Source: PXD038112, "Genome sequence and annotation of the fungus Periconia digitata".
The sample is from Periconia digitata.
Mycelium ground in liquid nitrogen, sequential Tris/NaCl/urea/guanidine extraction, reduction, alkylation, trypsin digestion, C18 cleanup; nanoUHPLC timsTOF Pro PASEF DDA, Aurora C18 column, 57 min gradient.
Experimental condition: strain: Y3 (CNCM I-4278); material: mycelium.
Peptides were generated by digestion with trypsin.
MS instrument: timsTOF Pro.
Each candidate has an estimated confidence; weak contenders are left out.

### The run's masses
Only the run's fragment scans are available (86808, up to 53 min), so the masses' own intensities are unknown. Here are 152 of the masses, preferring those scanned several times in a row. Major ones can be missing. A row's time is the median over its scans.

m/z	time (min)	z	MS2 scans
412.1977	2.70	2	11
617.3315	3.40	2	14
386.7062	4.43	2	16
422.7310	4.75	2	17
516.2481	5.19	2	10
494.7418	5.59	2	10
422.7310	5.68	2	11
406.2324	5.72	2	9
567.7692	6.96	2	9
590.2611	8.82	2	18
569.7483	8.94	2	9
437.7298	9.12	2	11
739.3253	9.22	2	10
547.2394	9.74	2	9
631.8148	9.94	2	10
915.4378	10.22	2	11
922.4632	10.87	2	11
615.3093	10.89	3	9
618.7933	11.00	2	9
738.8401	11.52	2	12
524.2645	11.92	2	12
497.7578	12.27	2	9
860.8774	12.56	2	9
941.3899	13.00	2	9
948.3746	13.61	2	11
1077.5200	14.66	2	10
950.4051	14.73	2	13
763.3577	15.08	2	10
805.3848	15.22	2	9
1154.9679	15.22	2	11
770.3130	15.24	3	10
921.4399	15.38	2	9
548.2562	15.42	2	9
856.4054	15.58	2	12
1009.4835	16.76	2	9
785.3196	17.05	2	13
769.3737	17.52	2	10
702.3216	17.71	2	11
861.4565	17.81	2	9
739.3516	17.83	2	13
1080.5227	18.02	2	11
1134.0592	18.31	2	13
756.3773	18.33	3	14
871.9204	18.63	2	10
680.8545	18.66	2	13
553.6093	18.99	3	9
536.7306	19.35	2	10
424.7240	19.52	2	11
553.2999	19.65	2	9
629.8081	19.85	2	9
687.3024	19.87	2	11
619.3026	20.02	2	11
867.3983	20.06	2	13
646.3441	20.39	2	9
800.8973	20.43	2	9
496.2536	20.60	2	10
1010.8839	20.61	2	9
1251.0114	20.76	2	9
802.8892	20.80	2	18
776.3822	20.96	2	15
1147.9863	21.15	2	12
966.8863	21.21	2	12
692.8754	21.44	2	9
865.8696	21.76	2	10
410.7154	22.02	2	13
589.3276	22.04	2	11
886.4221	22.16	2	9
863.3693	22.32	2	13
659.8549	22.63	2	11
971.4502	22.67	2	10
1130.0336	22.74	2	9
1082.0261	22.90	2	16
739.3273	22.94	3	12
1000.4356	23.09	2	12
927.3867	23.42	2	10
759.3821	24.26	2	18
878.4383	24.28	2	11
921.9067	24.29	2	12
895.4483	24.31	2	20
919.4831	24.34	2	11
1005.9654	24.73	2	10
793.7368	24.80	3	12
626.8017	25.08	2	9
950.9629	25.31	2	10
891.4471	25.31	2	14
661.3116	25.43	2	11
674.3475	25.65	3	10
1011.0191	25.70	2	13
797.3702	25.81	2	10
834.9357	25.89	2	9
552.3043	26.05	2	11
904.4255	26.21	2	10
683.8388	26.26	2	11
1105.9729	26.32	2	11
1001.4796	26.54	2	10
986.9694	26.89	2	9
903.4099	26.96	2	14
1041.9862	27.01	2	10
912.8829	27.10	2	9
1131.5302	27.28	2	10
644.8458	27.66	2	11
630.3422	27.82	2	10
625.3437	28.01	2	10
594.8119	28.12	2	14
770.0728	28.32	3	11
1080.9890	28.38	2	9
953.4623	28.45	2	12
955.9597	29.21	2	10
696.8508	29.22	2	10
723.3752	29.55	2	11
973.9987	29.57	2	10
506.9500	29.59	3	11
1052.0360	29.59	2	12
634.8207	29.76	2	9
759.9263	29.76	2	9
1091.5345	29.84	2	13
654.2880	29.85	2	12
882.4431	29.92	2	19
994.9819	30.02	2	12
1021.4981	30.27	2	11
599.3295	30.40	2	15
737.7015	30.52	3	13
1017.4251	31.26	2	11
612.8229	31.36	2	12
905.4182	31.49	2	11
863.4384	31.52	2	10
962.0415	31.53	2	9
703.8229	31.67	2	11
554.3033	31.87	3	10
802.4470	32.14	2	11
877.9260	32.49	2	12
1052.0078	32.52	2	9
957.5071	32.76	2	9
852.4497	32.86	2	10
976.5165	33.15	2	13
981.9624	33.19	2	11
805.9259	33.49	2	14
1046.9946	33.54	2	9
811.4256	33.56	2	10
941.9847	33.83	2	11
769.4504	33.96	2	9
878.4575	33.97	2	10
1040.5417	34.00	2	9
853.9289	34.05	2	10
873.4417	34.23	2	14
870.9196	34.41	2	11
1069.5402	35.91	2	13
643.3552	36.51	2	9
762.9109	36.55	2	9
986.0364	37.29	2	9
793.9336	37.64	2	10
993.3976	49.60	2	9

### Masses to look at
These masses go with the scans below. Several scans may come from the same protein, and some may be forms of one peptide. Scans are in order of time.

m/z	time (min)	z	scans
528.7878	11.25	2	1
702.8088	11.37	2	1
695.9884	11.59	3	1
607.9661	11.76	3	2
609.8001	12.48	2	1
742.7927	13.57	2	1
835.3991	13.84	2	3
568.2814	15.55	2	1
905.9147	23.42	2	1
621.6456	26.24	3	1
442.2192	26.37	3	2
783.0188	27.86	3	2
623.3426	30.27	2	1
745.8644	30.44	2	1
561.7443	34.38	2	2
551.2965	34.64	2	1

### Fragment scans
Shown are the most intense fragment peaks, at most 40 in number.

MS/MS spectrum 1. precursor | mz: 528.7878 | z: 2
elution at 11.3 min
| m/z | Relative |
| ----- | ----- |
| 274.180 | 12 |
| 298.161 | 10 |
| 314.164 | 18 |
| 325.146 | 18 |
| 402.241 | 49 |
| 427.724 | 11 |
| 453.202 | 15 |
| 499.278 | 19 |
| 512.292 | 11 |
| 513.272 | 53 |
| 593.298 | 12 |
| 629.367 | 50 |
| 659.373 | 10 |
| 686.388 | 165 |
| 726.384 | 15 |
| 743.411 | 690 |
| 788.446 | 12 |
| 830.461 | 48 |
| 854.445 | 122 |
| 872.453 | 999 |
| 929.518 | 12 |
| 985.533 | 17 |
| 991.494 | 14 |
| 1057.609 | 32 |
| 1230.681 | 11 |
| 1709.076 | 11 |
Suggested sequence: AIEGGVQQVR (confident)
Source protein: Tetraspanin Tsp3 (PDIGIT_LOCUS1056, A0A9W4U2K4)
What each peak is: y8 872.453 | y7 743.411 | y6 686.388 | y8-H2O 854.445 | y4-NH3 513.272 | y5 629.367 | y3 402.241 | b3 314.164 | y9 985.533 | y7-NH3 726.384 | y8-H2O(2+) 427.724 | y4-H2O 512.292

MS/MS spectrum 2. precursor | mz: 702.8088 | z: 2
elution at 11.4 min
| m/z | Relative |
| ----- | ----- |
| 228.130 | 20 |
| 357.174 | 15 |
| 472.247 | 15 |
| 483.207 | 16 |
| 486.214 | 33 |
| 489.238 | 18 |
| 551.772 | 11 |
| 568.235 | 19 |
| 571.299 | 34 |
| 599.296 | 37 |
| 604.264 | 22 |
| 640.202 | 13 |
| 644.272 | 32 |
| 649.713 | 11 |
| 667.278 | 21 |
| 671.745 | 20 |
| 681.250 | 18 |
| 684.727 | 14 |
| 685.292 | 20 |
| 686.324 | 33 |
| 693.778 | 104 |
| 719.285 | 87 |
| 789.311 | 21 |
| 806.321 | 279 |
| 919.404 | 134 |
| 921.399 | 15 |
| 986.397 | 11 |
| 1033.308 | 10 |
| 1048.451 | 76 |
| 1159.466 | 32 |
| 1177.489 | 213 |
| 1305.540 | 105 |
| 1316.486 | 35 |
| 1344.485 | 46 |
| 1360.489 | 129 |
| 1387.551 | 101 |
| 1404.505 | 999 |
Suggested sequence: VQEEISDDEGGAR (confident)
Source protein: Tetraspanin Tsp3 (PDIGIT_LOCUS1056, A0A9W4U2K4)
What each peak is: y8 806.321 | y11 1177.489 | y9 919.404 | y12 1305.540 | y7 719.285 | y10 1048.451 | b5 599.296 | b4 486.214 | b6 686.324 | b11 1159.466 | y12-H2O(2+) 644.272 | y6 604.264 | b2 228.130 | y5 489.238 | b3 357.174

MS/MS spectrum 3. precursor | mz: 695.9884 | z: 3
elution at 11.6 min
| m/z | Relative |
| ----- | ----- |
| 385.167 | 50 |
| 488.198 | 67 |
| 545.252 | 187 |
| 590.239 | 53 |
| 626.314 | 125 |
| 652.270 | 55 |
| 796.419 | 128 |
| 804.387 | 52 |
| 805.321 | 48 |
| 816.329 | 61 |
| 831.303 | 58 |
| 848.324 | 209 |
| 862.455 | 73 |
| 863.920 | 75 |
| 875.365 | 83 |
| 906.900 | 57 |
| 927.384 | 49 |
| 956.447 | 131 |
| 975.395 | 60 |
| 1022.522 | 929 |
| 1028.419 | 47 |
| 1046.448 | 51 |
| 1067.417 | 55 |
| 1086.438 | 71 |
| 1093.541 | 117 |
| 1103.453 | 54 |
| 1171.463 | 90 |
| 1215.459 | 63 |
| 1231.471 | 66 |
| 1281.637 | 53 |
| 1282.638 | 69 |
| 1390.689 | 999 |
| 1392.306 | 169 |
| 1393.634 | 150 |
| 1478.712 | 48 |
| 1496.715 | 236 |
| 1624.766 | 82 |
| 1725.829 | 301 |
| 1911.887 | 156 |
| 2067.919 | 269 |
Suggested sequence: SSGETQSQSTAPEGLDVHQK (probable)
Source protein: ABC1 atypical kinase-like domain-containing protein (PDIGIT_LOCUS6822, A0A9W4UCE4)
What each peak is: y9 1022.522 | y16 1725.829 | y14 1496.715 | y18 1911.887 | y18(2+) 956.447 | y7 796.419 | y5 626.314 | y10 1093.541 | y15 1624.766 | y12 isotope 1282.638 | b10-H2O 975.395 | b6 590.239 | y12 1281.637 | y15-NH3(2+) 804.387 | b11-H2O 1046.448 | b8 805.321 | y14-H2O 1478.712

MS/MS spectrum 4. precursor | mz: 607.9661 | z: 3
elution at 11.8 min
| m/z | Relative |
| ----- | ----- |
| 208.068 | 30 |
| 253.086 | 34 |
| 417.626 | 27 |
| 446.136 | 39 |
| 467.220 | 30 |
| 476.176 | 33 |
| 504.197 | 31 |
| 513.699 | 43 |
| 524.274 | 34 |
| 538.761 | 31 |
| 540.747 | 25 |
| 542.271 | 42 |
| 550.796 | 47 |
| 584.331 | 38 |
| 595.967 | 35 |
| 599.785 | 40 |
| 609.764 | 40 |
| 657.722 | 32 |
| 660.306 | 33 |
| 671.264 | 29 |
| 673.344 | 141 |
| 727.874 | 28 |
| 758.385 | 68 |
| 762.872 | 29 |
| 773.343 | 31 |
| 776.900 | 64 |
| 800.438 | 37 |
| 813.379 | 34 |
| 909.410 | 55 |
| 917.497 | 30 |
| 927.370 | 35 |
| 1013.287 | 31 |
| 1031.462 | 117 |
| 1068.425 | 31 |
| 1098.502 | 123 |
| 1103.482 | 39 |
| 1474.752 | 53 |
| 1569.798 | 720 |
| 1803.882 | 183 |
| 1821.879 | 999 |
Suggested sequence: DHPVGTDEGLKPVESNK (possible)
Source protein: ABC1 atypical kinase-like domain-containing protein (PDIGIT_LOCUS6822, A0A9W4UCE4), if the peptide is right
What each peak is: y15 1569.798 | y6 673.344 | y15-NH3(2+) 776.900 | y10(2+) 550.796 | y14-H2O(2+) 727.874

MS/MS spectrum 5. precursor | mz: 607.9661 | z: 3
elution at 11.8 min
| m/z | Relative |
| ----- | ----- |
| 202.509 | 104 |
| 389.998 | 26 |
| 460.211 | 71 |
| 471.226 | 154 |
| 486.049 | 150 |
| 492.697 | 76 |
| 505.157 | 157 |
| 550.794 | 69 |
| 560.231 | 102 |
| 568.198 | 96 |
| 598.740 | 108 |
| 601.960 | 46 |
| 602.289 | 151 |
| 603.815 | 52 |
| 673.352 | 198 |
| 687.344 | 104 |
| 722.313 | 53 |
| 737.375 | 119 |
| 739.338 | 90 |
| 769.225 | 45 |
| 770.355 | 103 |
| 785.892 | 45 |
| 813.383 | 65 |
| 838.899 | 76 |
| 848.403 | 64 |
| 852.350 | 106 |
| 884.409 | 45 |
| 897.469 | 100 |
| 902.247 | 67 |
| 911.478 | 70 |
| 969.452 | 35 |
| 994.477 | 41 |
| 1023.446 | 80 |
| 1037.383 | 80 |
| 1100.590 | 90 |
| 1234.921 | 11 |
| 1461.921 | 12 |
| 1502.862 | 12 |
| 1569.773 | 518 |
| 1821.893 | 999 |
Suggested sequence: DHPVGTDEGLKPVESNK (possible)
Source protein: ABC1 atypical kinase-like domain-containing protein (PDIGIT_LOCUS6822, A0A9W4UCE4), if the peptide is right
What each peak is: parent 1821.893 | y6 673.352 | parent-NH3(3+) 602.289 | y13(2+) 687.344 | y10 1100.590 | y4-NH3 460.211 | y10(2+) 550.794 | b7 722.313 | parent-H2O(3+) 601.960

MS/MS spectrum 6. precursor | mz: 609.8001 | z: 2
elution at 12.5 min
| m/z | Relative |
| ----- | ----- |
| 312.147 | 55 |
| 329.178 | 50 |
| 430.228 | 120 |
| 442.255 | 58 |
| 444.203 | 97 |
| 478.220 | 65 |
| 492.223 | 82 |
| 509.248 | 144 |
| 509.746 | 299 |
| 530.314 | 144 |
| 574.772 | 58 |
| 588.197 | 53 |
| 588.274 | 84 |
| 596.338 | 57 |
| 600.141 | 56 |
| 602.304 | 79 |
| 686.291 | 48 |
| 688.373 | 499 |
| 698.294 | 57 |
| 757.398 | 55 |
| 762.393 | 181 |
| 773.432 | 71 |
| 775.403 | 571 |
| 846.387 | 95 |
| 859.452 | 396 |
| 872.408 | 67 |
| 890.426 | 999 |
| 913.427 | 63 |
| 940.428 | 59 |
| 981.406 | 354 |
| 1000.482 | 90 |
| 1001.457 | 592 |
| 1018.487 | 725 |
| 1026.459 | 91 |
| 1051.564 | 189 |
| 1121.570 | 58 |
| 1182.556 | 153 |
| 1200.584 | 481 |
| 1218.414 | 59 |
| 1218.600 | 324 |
Suggested sequence: SIQDSGTGALNR (confident)
Source protein: ABC1 atypical kinase-like domain-containing protein (PDIGIT_LOCUS6822, A0A9W4UCE4)
What each peak is: y9 890.426 | y10 1018.487 | y10-NH3 1001.457 | y8 775.403 | y7 688.373 | parent 1218.600 | y10(2+) 509.746 | y5 530.314 | b4 444.203 | y10-H2O 1000.482 | y9-H2O 872.408 | b10-NH3 913.427 | y8-H2O 757.398 | b3 329.178

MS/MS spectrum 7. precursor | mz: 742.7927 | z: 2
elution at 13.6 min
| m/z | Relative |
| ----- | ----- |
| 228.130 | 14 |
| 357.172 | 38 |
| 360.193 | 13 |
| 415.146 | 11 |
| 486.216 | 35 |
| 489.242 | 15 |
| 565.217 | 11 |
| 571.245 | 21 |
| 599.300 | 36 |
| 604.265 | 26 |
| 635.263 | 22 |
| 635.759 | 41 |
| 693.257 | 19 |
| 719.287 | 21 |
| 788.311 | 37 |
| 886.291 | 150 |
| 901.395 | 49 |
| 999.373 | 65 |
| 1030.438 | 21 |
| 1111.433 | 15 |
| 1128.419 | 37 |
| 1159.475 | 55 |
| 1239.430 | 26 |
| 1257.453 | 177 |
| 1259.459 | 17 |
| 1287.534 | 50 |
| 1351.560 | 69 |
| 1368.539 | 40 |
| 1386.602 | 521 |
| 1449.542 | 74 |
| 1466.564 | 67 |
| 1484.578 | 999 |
Against scan 2, this peptide measures about 79.97 Da heavier. Shared peaks include that scan's b2, b3, b4, b5, y5, y6 and y7. Moved by the same mass: that scan's b11 to 1239.430, y8 to 886.291, y9 to 999.373, y10 to 1128.419, y11 to 1257.453.
Suggested sequence: VQEEIS(+79.97)DDEGGAR (confident)
Source protein: Tetraspanin Tsp3 (PDIGIT_LOCUS1056, A0A9W4U2K4)
What each peak is: parent 1484.578 | y11 1257.453 | y8 886.291 | y9 999.373 | y11-H3PO4 1159.475 | y12-H3PO4 1287.534 | y9-H3PO4 901.395 | b3 357.172 | y10 1128.419 | y8-H3PO4 788.311 | b5 599.300 | b4 486.216 | y6 604.265 | b11 1239.430 | y10-H3PO4 1030.438 | y7 719.287 | y12(2+) 693.257 | y5 489.242 | b2 228.130 | y4 360.193

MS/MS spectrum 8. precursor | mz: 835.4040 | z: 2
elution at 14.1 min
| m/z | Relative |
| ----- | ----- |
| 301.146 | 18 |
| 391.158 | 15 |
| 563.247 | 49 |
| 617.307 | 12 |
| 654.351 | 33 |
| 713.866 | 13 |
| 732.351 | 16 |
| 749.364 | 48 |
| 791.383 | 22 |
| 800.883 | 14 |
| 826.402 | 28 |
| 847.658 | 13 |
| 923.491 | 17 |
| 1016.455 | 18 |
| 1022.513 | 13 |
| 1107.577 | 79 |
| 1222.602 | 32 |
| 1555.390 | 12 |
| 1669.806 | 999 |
Suggested sequence: ATAGFDPSPTAPTTAHK (probable)
Source protein: ABC1 atypical kinase-like domain-containing protein (PDIGIT_LOCUS6822, A0A9W4UCE4)
What each peak is: parent 1669.806 | y11 1107.577 | b6 563.247 | y15(2+) 749.364 | y6 654.351 | y12 1222.602 | parent-H2O(2+) 826.402 | y16-NH3(2+) 791.383 | b4 301.146 | b11 1016.455 | y9 923.491 | internal AGFD 391.158

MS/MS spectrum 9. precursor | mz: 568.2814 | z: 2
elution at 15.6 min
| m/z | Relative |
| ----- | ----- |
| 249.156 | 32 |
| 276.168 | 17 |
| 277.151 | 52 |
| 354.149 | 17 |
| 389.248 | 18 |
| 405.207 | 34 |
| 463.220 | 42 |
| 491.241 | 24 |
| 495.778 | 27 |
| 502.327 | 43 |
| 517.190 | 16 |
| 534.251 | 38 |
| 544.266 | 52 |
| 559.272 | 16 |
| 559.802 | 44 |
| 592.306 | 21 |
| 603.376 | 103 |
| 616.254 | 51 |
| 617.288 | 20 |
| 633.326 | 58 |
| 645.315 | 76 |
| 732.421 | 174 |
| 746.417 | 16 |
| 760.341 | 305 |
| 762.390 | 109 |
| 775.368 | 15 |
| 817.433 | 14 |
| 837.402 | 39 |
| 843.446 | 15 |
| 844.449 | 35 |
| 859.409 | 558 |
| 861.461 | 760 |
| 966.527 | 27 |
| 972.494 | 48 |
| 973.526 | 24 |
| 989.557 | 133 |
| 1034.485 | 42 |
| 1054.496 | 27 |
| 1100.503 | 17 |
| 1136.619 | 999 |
Suggested sequence: not identified

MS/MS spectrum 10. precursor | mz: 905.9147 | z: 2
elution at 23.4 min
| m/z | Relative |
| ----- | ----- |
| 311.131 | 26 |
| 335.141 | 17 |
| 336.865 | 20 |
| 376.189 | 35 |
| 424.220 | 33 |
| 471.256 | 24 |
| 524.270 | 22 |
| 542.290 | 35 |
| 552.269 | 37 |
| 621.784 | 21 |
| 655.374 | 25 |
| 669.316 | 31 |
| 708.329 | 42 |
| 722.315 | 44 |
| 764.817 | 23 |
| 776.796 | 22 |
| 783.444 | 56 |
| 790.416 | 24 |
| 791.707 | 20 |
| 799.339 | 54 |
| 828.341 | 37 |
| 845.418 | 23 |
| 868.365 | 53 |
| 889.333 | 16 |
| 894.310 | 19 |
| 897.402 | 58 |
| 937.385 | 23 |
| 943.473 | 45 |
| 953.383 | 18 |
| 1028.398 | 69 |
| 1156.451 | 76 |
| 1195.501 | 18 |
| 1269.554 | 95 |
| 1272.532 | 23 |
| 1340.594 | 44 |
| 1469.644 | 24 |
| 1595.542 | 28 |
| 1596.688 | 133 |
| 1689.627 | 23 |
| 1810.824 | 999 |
Suggested sequence: TIQQALQC(+57.02)C(+57.02)GFQNSR (confident)
Source protein: Tetraspanin Tsp3 (PDIGIT_LOCUS1056, A0A9W4U2K4)
What each peak is: parent 1810.824 | y13 1596.688 | y10 1269.554 | y9 1156.451 | y8 1028.398 | parent-NH3(2+) 897.402 | b7 783.444 | y7 868.365 | b8 943.473 | y11 1340.594 | y6 708.329 | b5 542.290 | y3 376.189 | b6 655.374 | b4 471.256 | b5-H2O 524.270

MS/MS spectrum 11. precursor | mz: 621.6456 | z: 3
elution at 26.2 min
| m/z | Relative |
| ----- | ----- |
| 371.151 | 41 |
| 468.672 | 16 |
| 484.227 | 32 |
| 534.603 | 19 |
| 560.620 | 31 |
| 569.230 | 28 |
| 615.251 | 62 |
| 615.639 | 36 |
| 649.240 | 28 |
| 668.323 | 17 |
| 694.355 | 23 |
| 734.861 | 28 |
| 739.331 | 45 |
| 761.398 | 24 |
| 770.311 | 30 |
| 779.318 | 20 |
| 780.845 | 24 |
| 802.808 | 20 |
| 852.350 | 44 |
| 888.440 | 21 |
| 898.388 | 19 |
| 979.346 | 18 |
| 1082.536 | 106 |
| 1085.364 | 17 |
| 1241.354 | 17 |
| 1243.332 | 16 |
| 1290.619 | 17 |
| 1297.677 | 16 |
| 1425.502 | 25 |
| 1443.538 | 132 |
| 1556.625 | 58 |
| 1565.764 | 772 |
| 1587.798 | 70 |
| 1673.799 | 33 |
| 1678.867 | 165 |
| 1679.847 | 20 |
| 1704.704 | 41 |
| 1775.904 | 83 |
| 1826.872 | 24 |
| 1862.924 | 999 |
Suggested sequence: SPLPDGTIPSHGVTLDEK (probable)
Source protein: ABC1 atypical kinase-like domain-containing protein (PDIGIT_LOCUS6822, A0A9W4UCE4)
What each peak is: parent 1862.924 | y15 1565.764 | y16 1678.867 | y10 1082.536 | y17 1775.904 | b16 1587.798 | internal PDGT 371.151 | parent-H2O(3+) 615.639 | y14(2+) 734.861 | y7 761.398 | y17(2+) 888.440 | b7 668.323

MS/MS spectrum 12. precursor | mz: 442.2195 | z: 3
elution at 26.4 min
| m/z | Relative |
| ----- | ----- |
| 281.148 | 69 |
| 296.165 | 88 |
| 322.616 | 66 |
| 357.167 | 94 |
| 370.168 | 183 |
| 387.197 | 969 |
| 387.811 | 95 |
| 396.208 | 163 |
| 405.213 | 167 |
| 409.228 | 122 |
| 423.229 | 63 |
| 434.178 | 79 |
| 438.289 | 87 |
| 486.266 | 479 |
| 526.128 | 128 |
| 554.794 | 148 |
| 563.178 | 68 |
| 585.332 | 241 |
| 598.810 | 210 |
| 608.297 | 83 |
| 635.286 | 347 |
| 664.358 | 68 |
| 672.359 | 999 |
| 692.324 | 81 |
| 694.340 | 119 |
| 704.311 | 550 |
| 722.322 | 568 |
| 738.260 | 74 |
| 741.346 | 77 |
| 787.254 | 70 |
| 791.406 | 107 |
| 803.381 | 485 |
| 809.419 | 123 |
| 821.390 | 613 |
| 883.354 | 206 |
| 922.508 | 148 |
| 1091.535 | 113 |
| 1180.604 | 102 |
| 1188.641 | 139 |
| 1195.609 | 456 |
Suggested sequence: ESWLHSVVPDR (confident)
Source protein: Tetraspanin Tsp3 (PDIGIT_LOCUS1056, A0A9W4U2K4)
What each peak is: y6 672.359 | y3 387.197 | b7-H2O 821.390 | b6-H2O 722.322 | y4 486.266 | y10 1195.609 | b5-H2O 635.286 | y5 585.332 | y3-NH3 370.168 | y7(2+) 405.213 | y7-H2O(2+) 396.208 | y8 922.508 | y9(2+) 554.794 | y7 809.419 | y7-H2O 791.406 | internal HSVV 423.229

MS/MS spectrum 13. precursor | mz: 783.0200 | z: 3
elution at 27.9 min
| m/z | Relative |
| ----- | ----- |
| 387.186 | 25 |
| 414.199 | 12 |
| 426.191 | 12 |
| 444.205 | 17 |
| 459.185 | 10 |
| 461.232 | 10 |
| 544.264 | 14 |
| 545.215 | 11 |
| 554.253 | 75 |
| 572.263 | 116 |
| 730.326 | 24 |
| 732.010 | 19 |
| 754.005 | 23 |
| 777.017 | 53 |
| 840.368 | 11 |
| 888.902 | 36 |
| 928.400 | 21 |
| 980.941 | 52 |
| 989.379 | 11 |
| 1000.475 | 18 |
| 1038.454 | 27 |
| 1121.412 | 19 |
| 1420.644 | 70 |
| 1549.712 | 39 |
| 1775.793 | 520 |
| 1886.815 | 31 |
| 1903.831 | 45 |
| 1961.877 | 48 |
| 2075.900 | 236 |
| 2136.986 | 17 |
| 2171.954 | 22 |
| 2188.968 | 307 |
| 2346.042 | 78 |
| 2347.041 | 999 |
Suggested sequence: SALDGQPEEPDHAPDENAWLR (probable)
Source protein: Tetraspanin Tsp3 (PDIGIT_LOCUS1056, A0A9W4U2K4)
What each peak is: parent 2347.041 | y15 1775.793 | y19 2188.968 | y18 2075.900 | b6 572.263 | b6-H2O 554.253 | y12 1420.644 | parent-H2O(3+) 777.017 | y17(2+) 980.941 | y16 1903.831 | y13 1549.712 | y16-NH3 1886.815 | y18(2+) 1038.454 | b4 387.186 | y19(3+) 730.326 | y20(3+) 754.005 | y19-NH3 2171.954 | b18-H2O(2+) 928.400 | y8 1000.475 | b5 444.205 | internal LDGQ 414.199 | b5-H2O 426.191

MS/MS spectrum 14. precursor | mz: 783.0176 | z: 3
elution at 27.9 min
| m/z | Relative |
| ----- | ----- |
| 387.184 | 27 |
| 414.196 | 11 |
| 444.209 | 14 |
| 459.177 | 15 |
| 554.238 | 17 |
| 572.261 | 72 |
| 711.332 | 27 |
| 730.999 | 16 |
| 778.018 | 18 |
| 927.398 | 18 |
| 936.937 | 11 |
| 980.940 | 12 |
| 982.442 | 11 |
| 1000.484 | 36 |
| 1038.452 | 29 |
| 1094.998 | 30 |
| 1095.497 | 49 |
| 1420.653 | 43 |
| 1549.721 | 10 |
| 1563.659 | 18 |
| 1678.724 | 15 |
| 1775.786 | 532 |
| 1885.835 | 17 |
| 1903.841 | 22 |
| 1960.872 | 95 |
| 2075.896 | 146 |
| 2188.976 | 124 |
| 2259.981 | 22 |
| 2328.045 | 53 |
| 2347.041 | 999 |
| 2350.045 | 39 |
Same precursor as scan 13 and at about the same time. Recurring here: scan 13's y12, y13, y15, y16, y17(2+), y18, y18(2+) and y19.
Suggested sequence: SALDGQPEEPDHAPDENAWLR (probable)
Source protein: Tetraspanin Tsp3 (PDIGIT_LOCUS1056, A0A9W4U2K4)
What each peak is: parent 2347.041 | y15 1775.786 | y18 2075.896 | y19 2188.976 | y17 1960.872 | b6 572.261 | y19(2+) isotope 1095.497 | y12 1420.653 | y8 1000.484 | y19(2+) 1094.998 | y18(2+) 1038.452 | b4 387.184 | y16 1903.841 | b9 927.398 | y16-H2O 1885.835 | y14 1678.724 | b5 444.209 | y17(2+) 980.940 | internal LDGQ 414.196 | y13 1549.721

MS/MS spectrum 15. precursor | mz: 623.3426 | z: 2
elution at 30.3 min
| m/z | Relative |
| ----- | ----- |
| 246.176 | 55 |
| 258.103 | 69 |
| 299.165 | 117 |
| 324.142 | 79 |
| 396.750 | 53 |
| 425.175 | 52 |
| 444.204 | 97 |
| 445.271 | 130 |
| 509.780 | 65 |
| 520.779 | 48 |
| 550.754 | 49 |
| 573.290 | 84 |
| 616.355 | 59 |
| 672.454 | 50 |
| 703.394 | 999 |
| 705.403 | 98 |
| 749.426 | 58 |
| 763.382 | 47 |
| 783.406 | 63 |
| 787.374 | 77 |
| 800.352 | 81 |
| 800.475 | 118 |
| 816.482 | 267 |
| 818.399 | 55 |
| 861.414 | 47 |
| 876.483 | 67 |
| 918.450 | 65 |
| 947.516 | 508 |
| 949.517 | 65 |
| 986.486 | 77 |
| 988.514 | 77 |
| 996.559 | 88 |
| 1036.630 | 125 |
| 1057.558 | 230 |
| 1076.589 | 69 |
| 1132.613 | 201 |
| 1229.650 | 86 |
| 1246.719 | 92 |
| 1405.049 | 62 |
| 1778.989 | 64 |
Suggested sequence: LGQMISIQDIK (confident)
Source protein: ABC1 atypical kinase-like domain-containing protein (PDIGIT_LOCUS6822, A0A9W4UCE4)
What each peak is: y6 703.394 | y8 947.516 | y7 816.482 | y9-H2O 1057.558 | y10 1132.613 | b3 299.165 | internal SIQD 444.204 | b9 986.486 | y5 616.355

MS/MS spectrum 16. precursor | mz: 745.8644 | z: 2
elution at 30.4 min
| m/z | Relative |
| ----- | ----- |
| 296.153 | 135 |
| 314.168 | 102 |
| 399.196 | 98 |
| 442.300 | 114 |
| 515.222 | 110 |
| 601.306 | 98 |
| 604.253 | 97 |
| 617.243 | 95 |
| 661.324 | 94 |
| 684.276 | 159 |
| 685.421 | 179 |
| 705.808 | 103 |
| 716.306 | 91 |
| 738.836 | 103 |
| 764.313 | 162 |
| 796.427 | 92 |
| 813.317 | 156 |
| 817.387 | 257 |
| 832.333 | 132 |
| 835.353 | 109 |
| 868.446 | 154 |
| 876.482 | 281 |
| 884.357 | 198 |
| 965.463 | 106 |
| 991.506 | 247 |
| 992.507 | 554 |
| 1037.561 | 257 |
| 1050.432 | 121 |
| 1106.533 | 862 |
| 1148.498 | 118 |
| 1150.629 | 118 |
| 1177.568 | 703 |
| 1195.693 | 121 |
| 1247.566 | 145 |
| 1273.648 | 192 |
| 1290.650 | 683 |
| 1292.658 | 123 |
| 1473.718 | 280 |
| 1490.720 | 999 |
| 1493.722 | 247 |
Suggested sequence: EALADDTDAFVVPK (confident)
Source protein: ABC1 atypical kinase-like domain-containing protein (PDIGIT_LOCUS6822, A0A9W4UCE4)
What each peak is: parent 1490.720 | y10 1106.533 | y11 1177.568 | y12 1290.650 | y8 876.482 | y9 991.506 | b9-H2O 884.357 | b8-H2O 813.317 | b12 1247.566 | b11 1148.498 | y4 442.300 | b3 314.168 | b7 716.306

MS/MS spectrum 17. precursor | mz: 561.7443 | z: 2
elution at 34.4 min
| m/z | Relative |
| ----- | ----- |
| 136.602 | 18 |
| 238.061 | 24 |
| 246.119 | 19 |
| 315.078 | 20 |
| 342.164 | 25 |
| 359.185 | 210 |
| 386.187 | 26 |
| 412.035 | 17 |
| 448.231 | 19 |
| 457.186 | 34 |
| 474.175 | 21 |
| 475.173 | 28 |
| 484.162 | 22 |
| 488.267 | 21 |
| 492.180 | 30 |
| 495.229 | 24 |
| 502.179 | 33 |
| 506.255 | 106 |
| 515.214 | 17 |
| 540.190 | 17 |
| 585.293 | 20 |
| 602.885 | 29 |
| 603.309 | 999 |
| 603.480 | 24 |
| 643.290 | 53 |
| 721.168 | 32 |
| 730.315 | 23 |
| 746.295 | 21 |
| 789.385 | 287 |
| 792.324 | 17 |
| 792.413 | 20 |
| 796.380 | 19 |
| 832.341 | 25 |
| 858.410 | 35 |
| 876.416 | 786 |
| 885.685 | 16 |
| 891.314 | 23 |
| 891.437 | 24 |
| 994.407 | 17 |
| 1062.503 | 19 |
Suggested sequence: DMSWPFPDK (confident)
Source protein: Tetraspanin Tsp3 (PDIGIT_LOCUS1056, A0A9W4U2K4)
What each peak is: y5 603.309 | y7 876.416 | y6 789.385 | y4 506.255 | y7-H2O 858.410 | b4-H2O 502.179 | y3-NH3 342.164 | y8-H2O(2+) 495.229 | b6-H2O 746.295 | y5-H2O 585.293

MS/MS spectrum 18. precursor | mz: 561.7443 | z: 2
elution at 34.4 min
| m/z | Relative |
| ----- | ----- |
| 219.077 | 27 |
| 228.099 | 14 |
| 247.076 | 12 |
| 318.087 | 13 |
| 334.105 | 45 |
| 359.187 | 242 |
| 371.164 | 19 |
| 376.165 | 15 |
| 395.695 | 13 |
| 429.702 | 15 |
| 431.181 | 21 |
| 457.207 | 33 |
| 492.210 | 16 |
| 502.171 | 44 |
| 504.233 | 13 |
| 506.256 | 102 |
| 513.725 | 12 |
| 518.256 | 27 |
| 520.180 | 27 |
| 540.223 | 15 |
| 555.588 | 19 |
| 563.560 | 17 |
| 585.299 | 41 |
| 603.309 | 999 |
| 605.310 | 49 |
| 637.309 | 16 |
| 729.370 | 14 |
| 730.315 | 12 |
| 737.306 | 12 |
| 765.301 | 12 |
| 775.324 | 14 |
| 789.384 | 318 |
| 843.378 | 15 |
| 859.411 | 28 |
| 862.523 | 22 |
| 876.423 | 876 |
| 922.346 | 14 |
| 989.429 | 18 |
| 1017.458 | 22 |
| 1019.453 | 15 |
Same precursor as scan 17 and at about the same time. Shared peaks include that scan's y4, y5, y6 and y7.
Suggested sequence: DMSWPFPDK (confident)
Source protein: Tetraspanin Tsp3 (PDIGIT_LOCUS1056, A0A9W4U2K4)
What each peak is: y5 603.309 | y7 876.423 | y6 789.384 | y3 359.187 | y4 506.256 | b3 334.105 | b4-H2O 502.171 | y5-H2O 585.299 | internal PFPD 457.207 | y7-NH3 859.411 | a2 219.077 | b4 520.180 | y8-H2O 989.429 | y7-H2O(2+) 429.702 | y8(2+) 504.233 | b2 247.076

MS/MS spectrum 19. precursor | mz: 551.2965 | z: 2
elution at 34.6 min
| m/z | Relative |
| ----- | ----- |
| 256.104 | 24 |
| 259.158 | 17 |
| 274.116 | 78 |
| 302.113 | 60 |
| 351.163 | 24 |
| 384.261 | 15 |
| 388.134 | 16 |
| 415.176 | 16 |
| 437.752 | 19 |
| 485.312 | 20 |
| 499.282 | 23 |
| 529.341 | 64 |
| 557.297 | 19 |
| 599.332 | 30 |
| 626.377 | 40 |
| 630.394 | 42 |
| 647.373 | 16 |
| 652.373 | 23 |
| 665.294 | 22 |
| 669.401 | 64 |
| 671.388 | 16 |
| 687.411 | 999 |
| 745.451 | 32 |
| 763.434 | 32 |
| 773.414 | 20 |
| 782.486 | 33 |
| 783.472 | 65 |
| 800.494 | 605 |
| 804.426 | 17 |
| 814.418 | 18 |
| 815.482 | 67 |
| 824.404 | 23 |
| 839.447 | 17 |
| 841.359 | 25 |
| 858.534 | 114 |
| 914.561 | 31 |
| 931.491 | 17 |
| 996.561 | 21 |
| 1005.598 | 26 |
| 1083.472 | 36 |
Suggested sequence: DWIGTQILR (confident)
Source protein: ABC1 atypical kinase-like domain-containing protein (PDIGIT_LOCUS6822, A0A9W4UCE4)
What each peak is: y6 687.411 | y7 800.494 | a2 274.116 | y7-NH3 783.472 | y6-H2O 669.401 | y4 529.341 | b2 302.113 | y5 630.394 | y7-H2O 782.486 | b7 814.418 | y3-NH3 384.261

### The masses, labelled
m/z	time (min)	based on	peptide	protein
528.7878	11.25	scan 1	AIEGGVQQVR	Tetraspanin Tsp3 (A0A9W4U2K4)
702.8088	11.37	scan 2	VQEEISDDEGGAR	Tetraspanin Tsp3 (A0A9W4U2K4)
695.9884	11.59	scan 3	SSGETQSQSTAPEGLDVHQK	ABC1 atypical kinase-like domain-containing protein (A0A9W4UCE4)
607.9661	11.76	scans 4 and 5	DHPVGTDEGLKPVESNK (uncertain)	ABC1 atypical kinase-like domain-containing protein (A0A9W4UCE4), if the peptide is right
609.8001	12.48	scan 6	SIQDSGTGALNR	ABC1 atypical kinase-like domain-containing protein (A0A9W4UCE4)
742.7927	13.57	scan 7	VQEEIS(+79.97)DDEGGAR	Tetraspanin Tsp3 (A0A9W4U2K4)
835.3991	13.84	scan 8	ATAGFDPSPTAPTTAHK	ABC1 atypical kinase-like domain-containing protein (A0A9W4UCE4)
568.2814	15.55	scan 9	not assigned	-
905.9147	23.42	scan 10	TIQQALQC(+57.02)C(+57.02)GFQNSR	Tetraspanin Tsp3 (A0A9W4U2K4)
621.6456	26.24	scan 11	SPLPDGTIPSHGVTLDEK	ABC1 atypical kinase-like domain-containing protein (A0A9W4UCE4)
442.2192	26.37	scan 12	ESWLHSVVPDR	Tetraspanin Tsp3 (A0A9W4U2K4)
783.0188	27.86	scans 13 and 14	SALDGQPEEPDHAPDENAWLR	Tetraspanin Tsp3 (A0A9W4U2K4)
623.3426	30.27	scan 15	LGQMISIQDIK	ABC1 atypical kinase-like domain-containing protein (A0A9W4UCE4)
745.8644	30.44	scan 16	EALADDTDAFVVPK	ABC1 atypical kinase-like domain-containing protein (A0A9W4UCE4)
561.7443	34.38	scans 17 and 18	DMSWPFPDK	Tetraspanin Tsp3 (A0A9W4U2K4)
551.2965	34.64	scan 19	DWIGTQILR	ABC1 atypical kinase-like domain-containing protein (A0A9W4UCE4)

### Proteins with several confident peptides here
- Scans 1, 2, 7, 10, 12, 13, 14, 17 and 18: 6 peptides of Tetraspanin Tsp3 (PDIGIT_LOCUS1056, A0A9W4U2K4). These scans cover residues 134-157, 211-221, 255-267 and 273-303 of its 304 residues.
- Scans 3, 6, 8, 11, 15, 16 and 19: 7 peptides of ABC1 atypical kinase-like domain-containing protein (PDIGIT_LOCUS6822, A0A9W4UCE4). These scans cover residues 80-96, 114-133, 138-155, 210-221, 434-444, 578-591 and 624-632 of its 808 residues. Scans 4 and 5 may belong here too.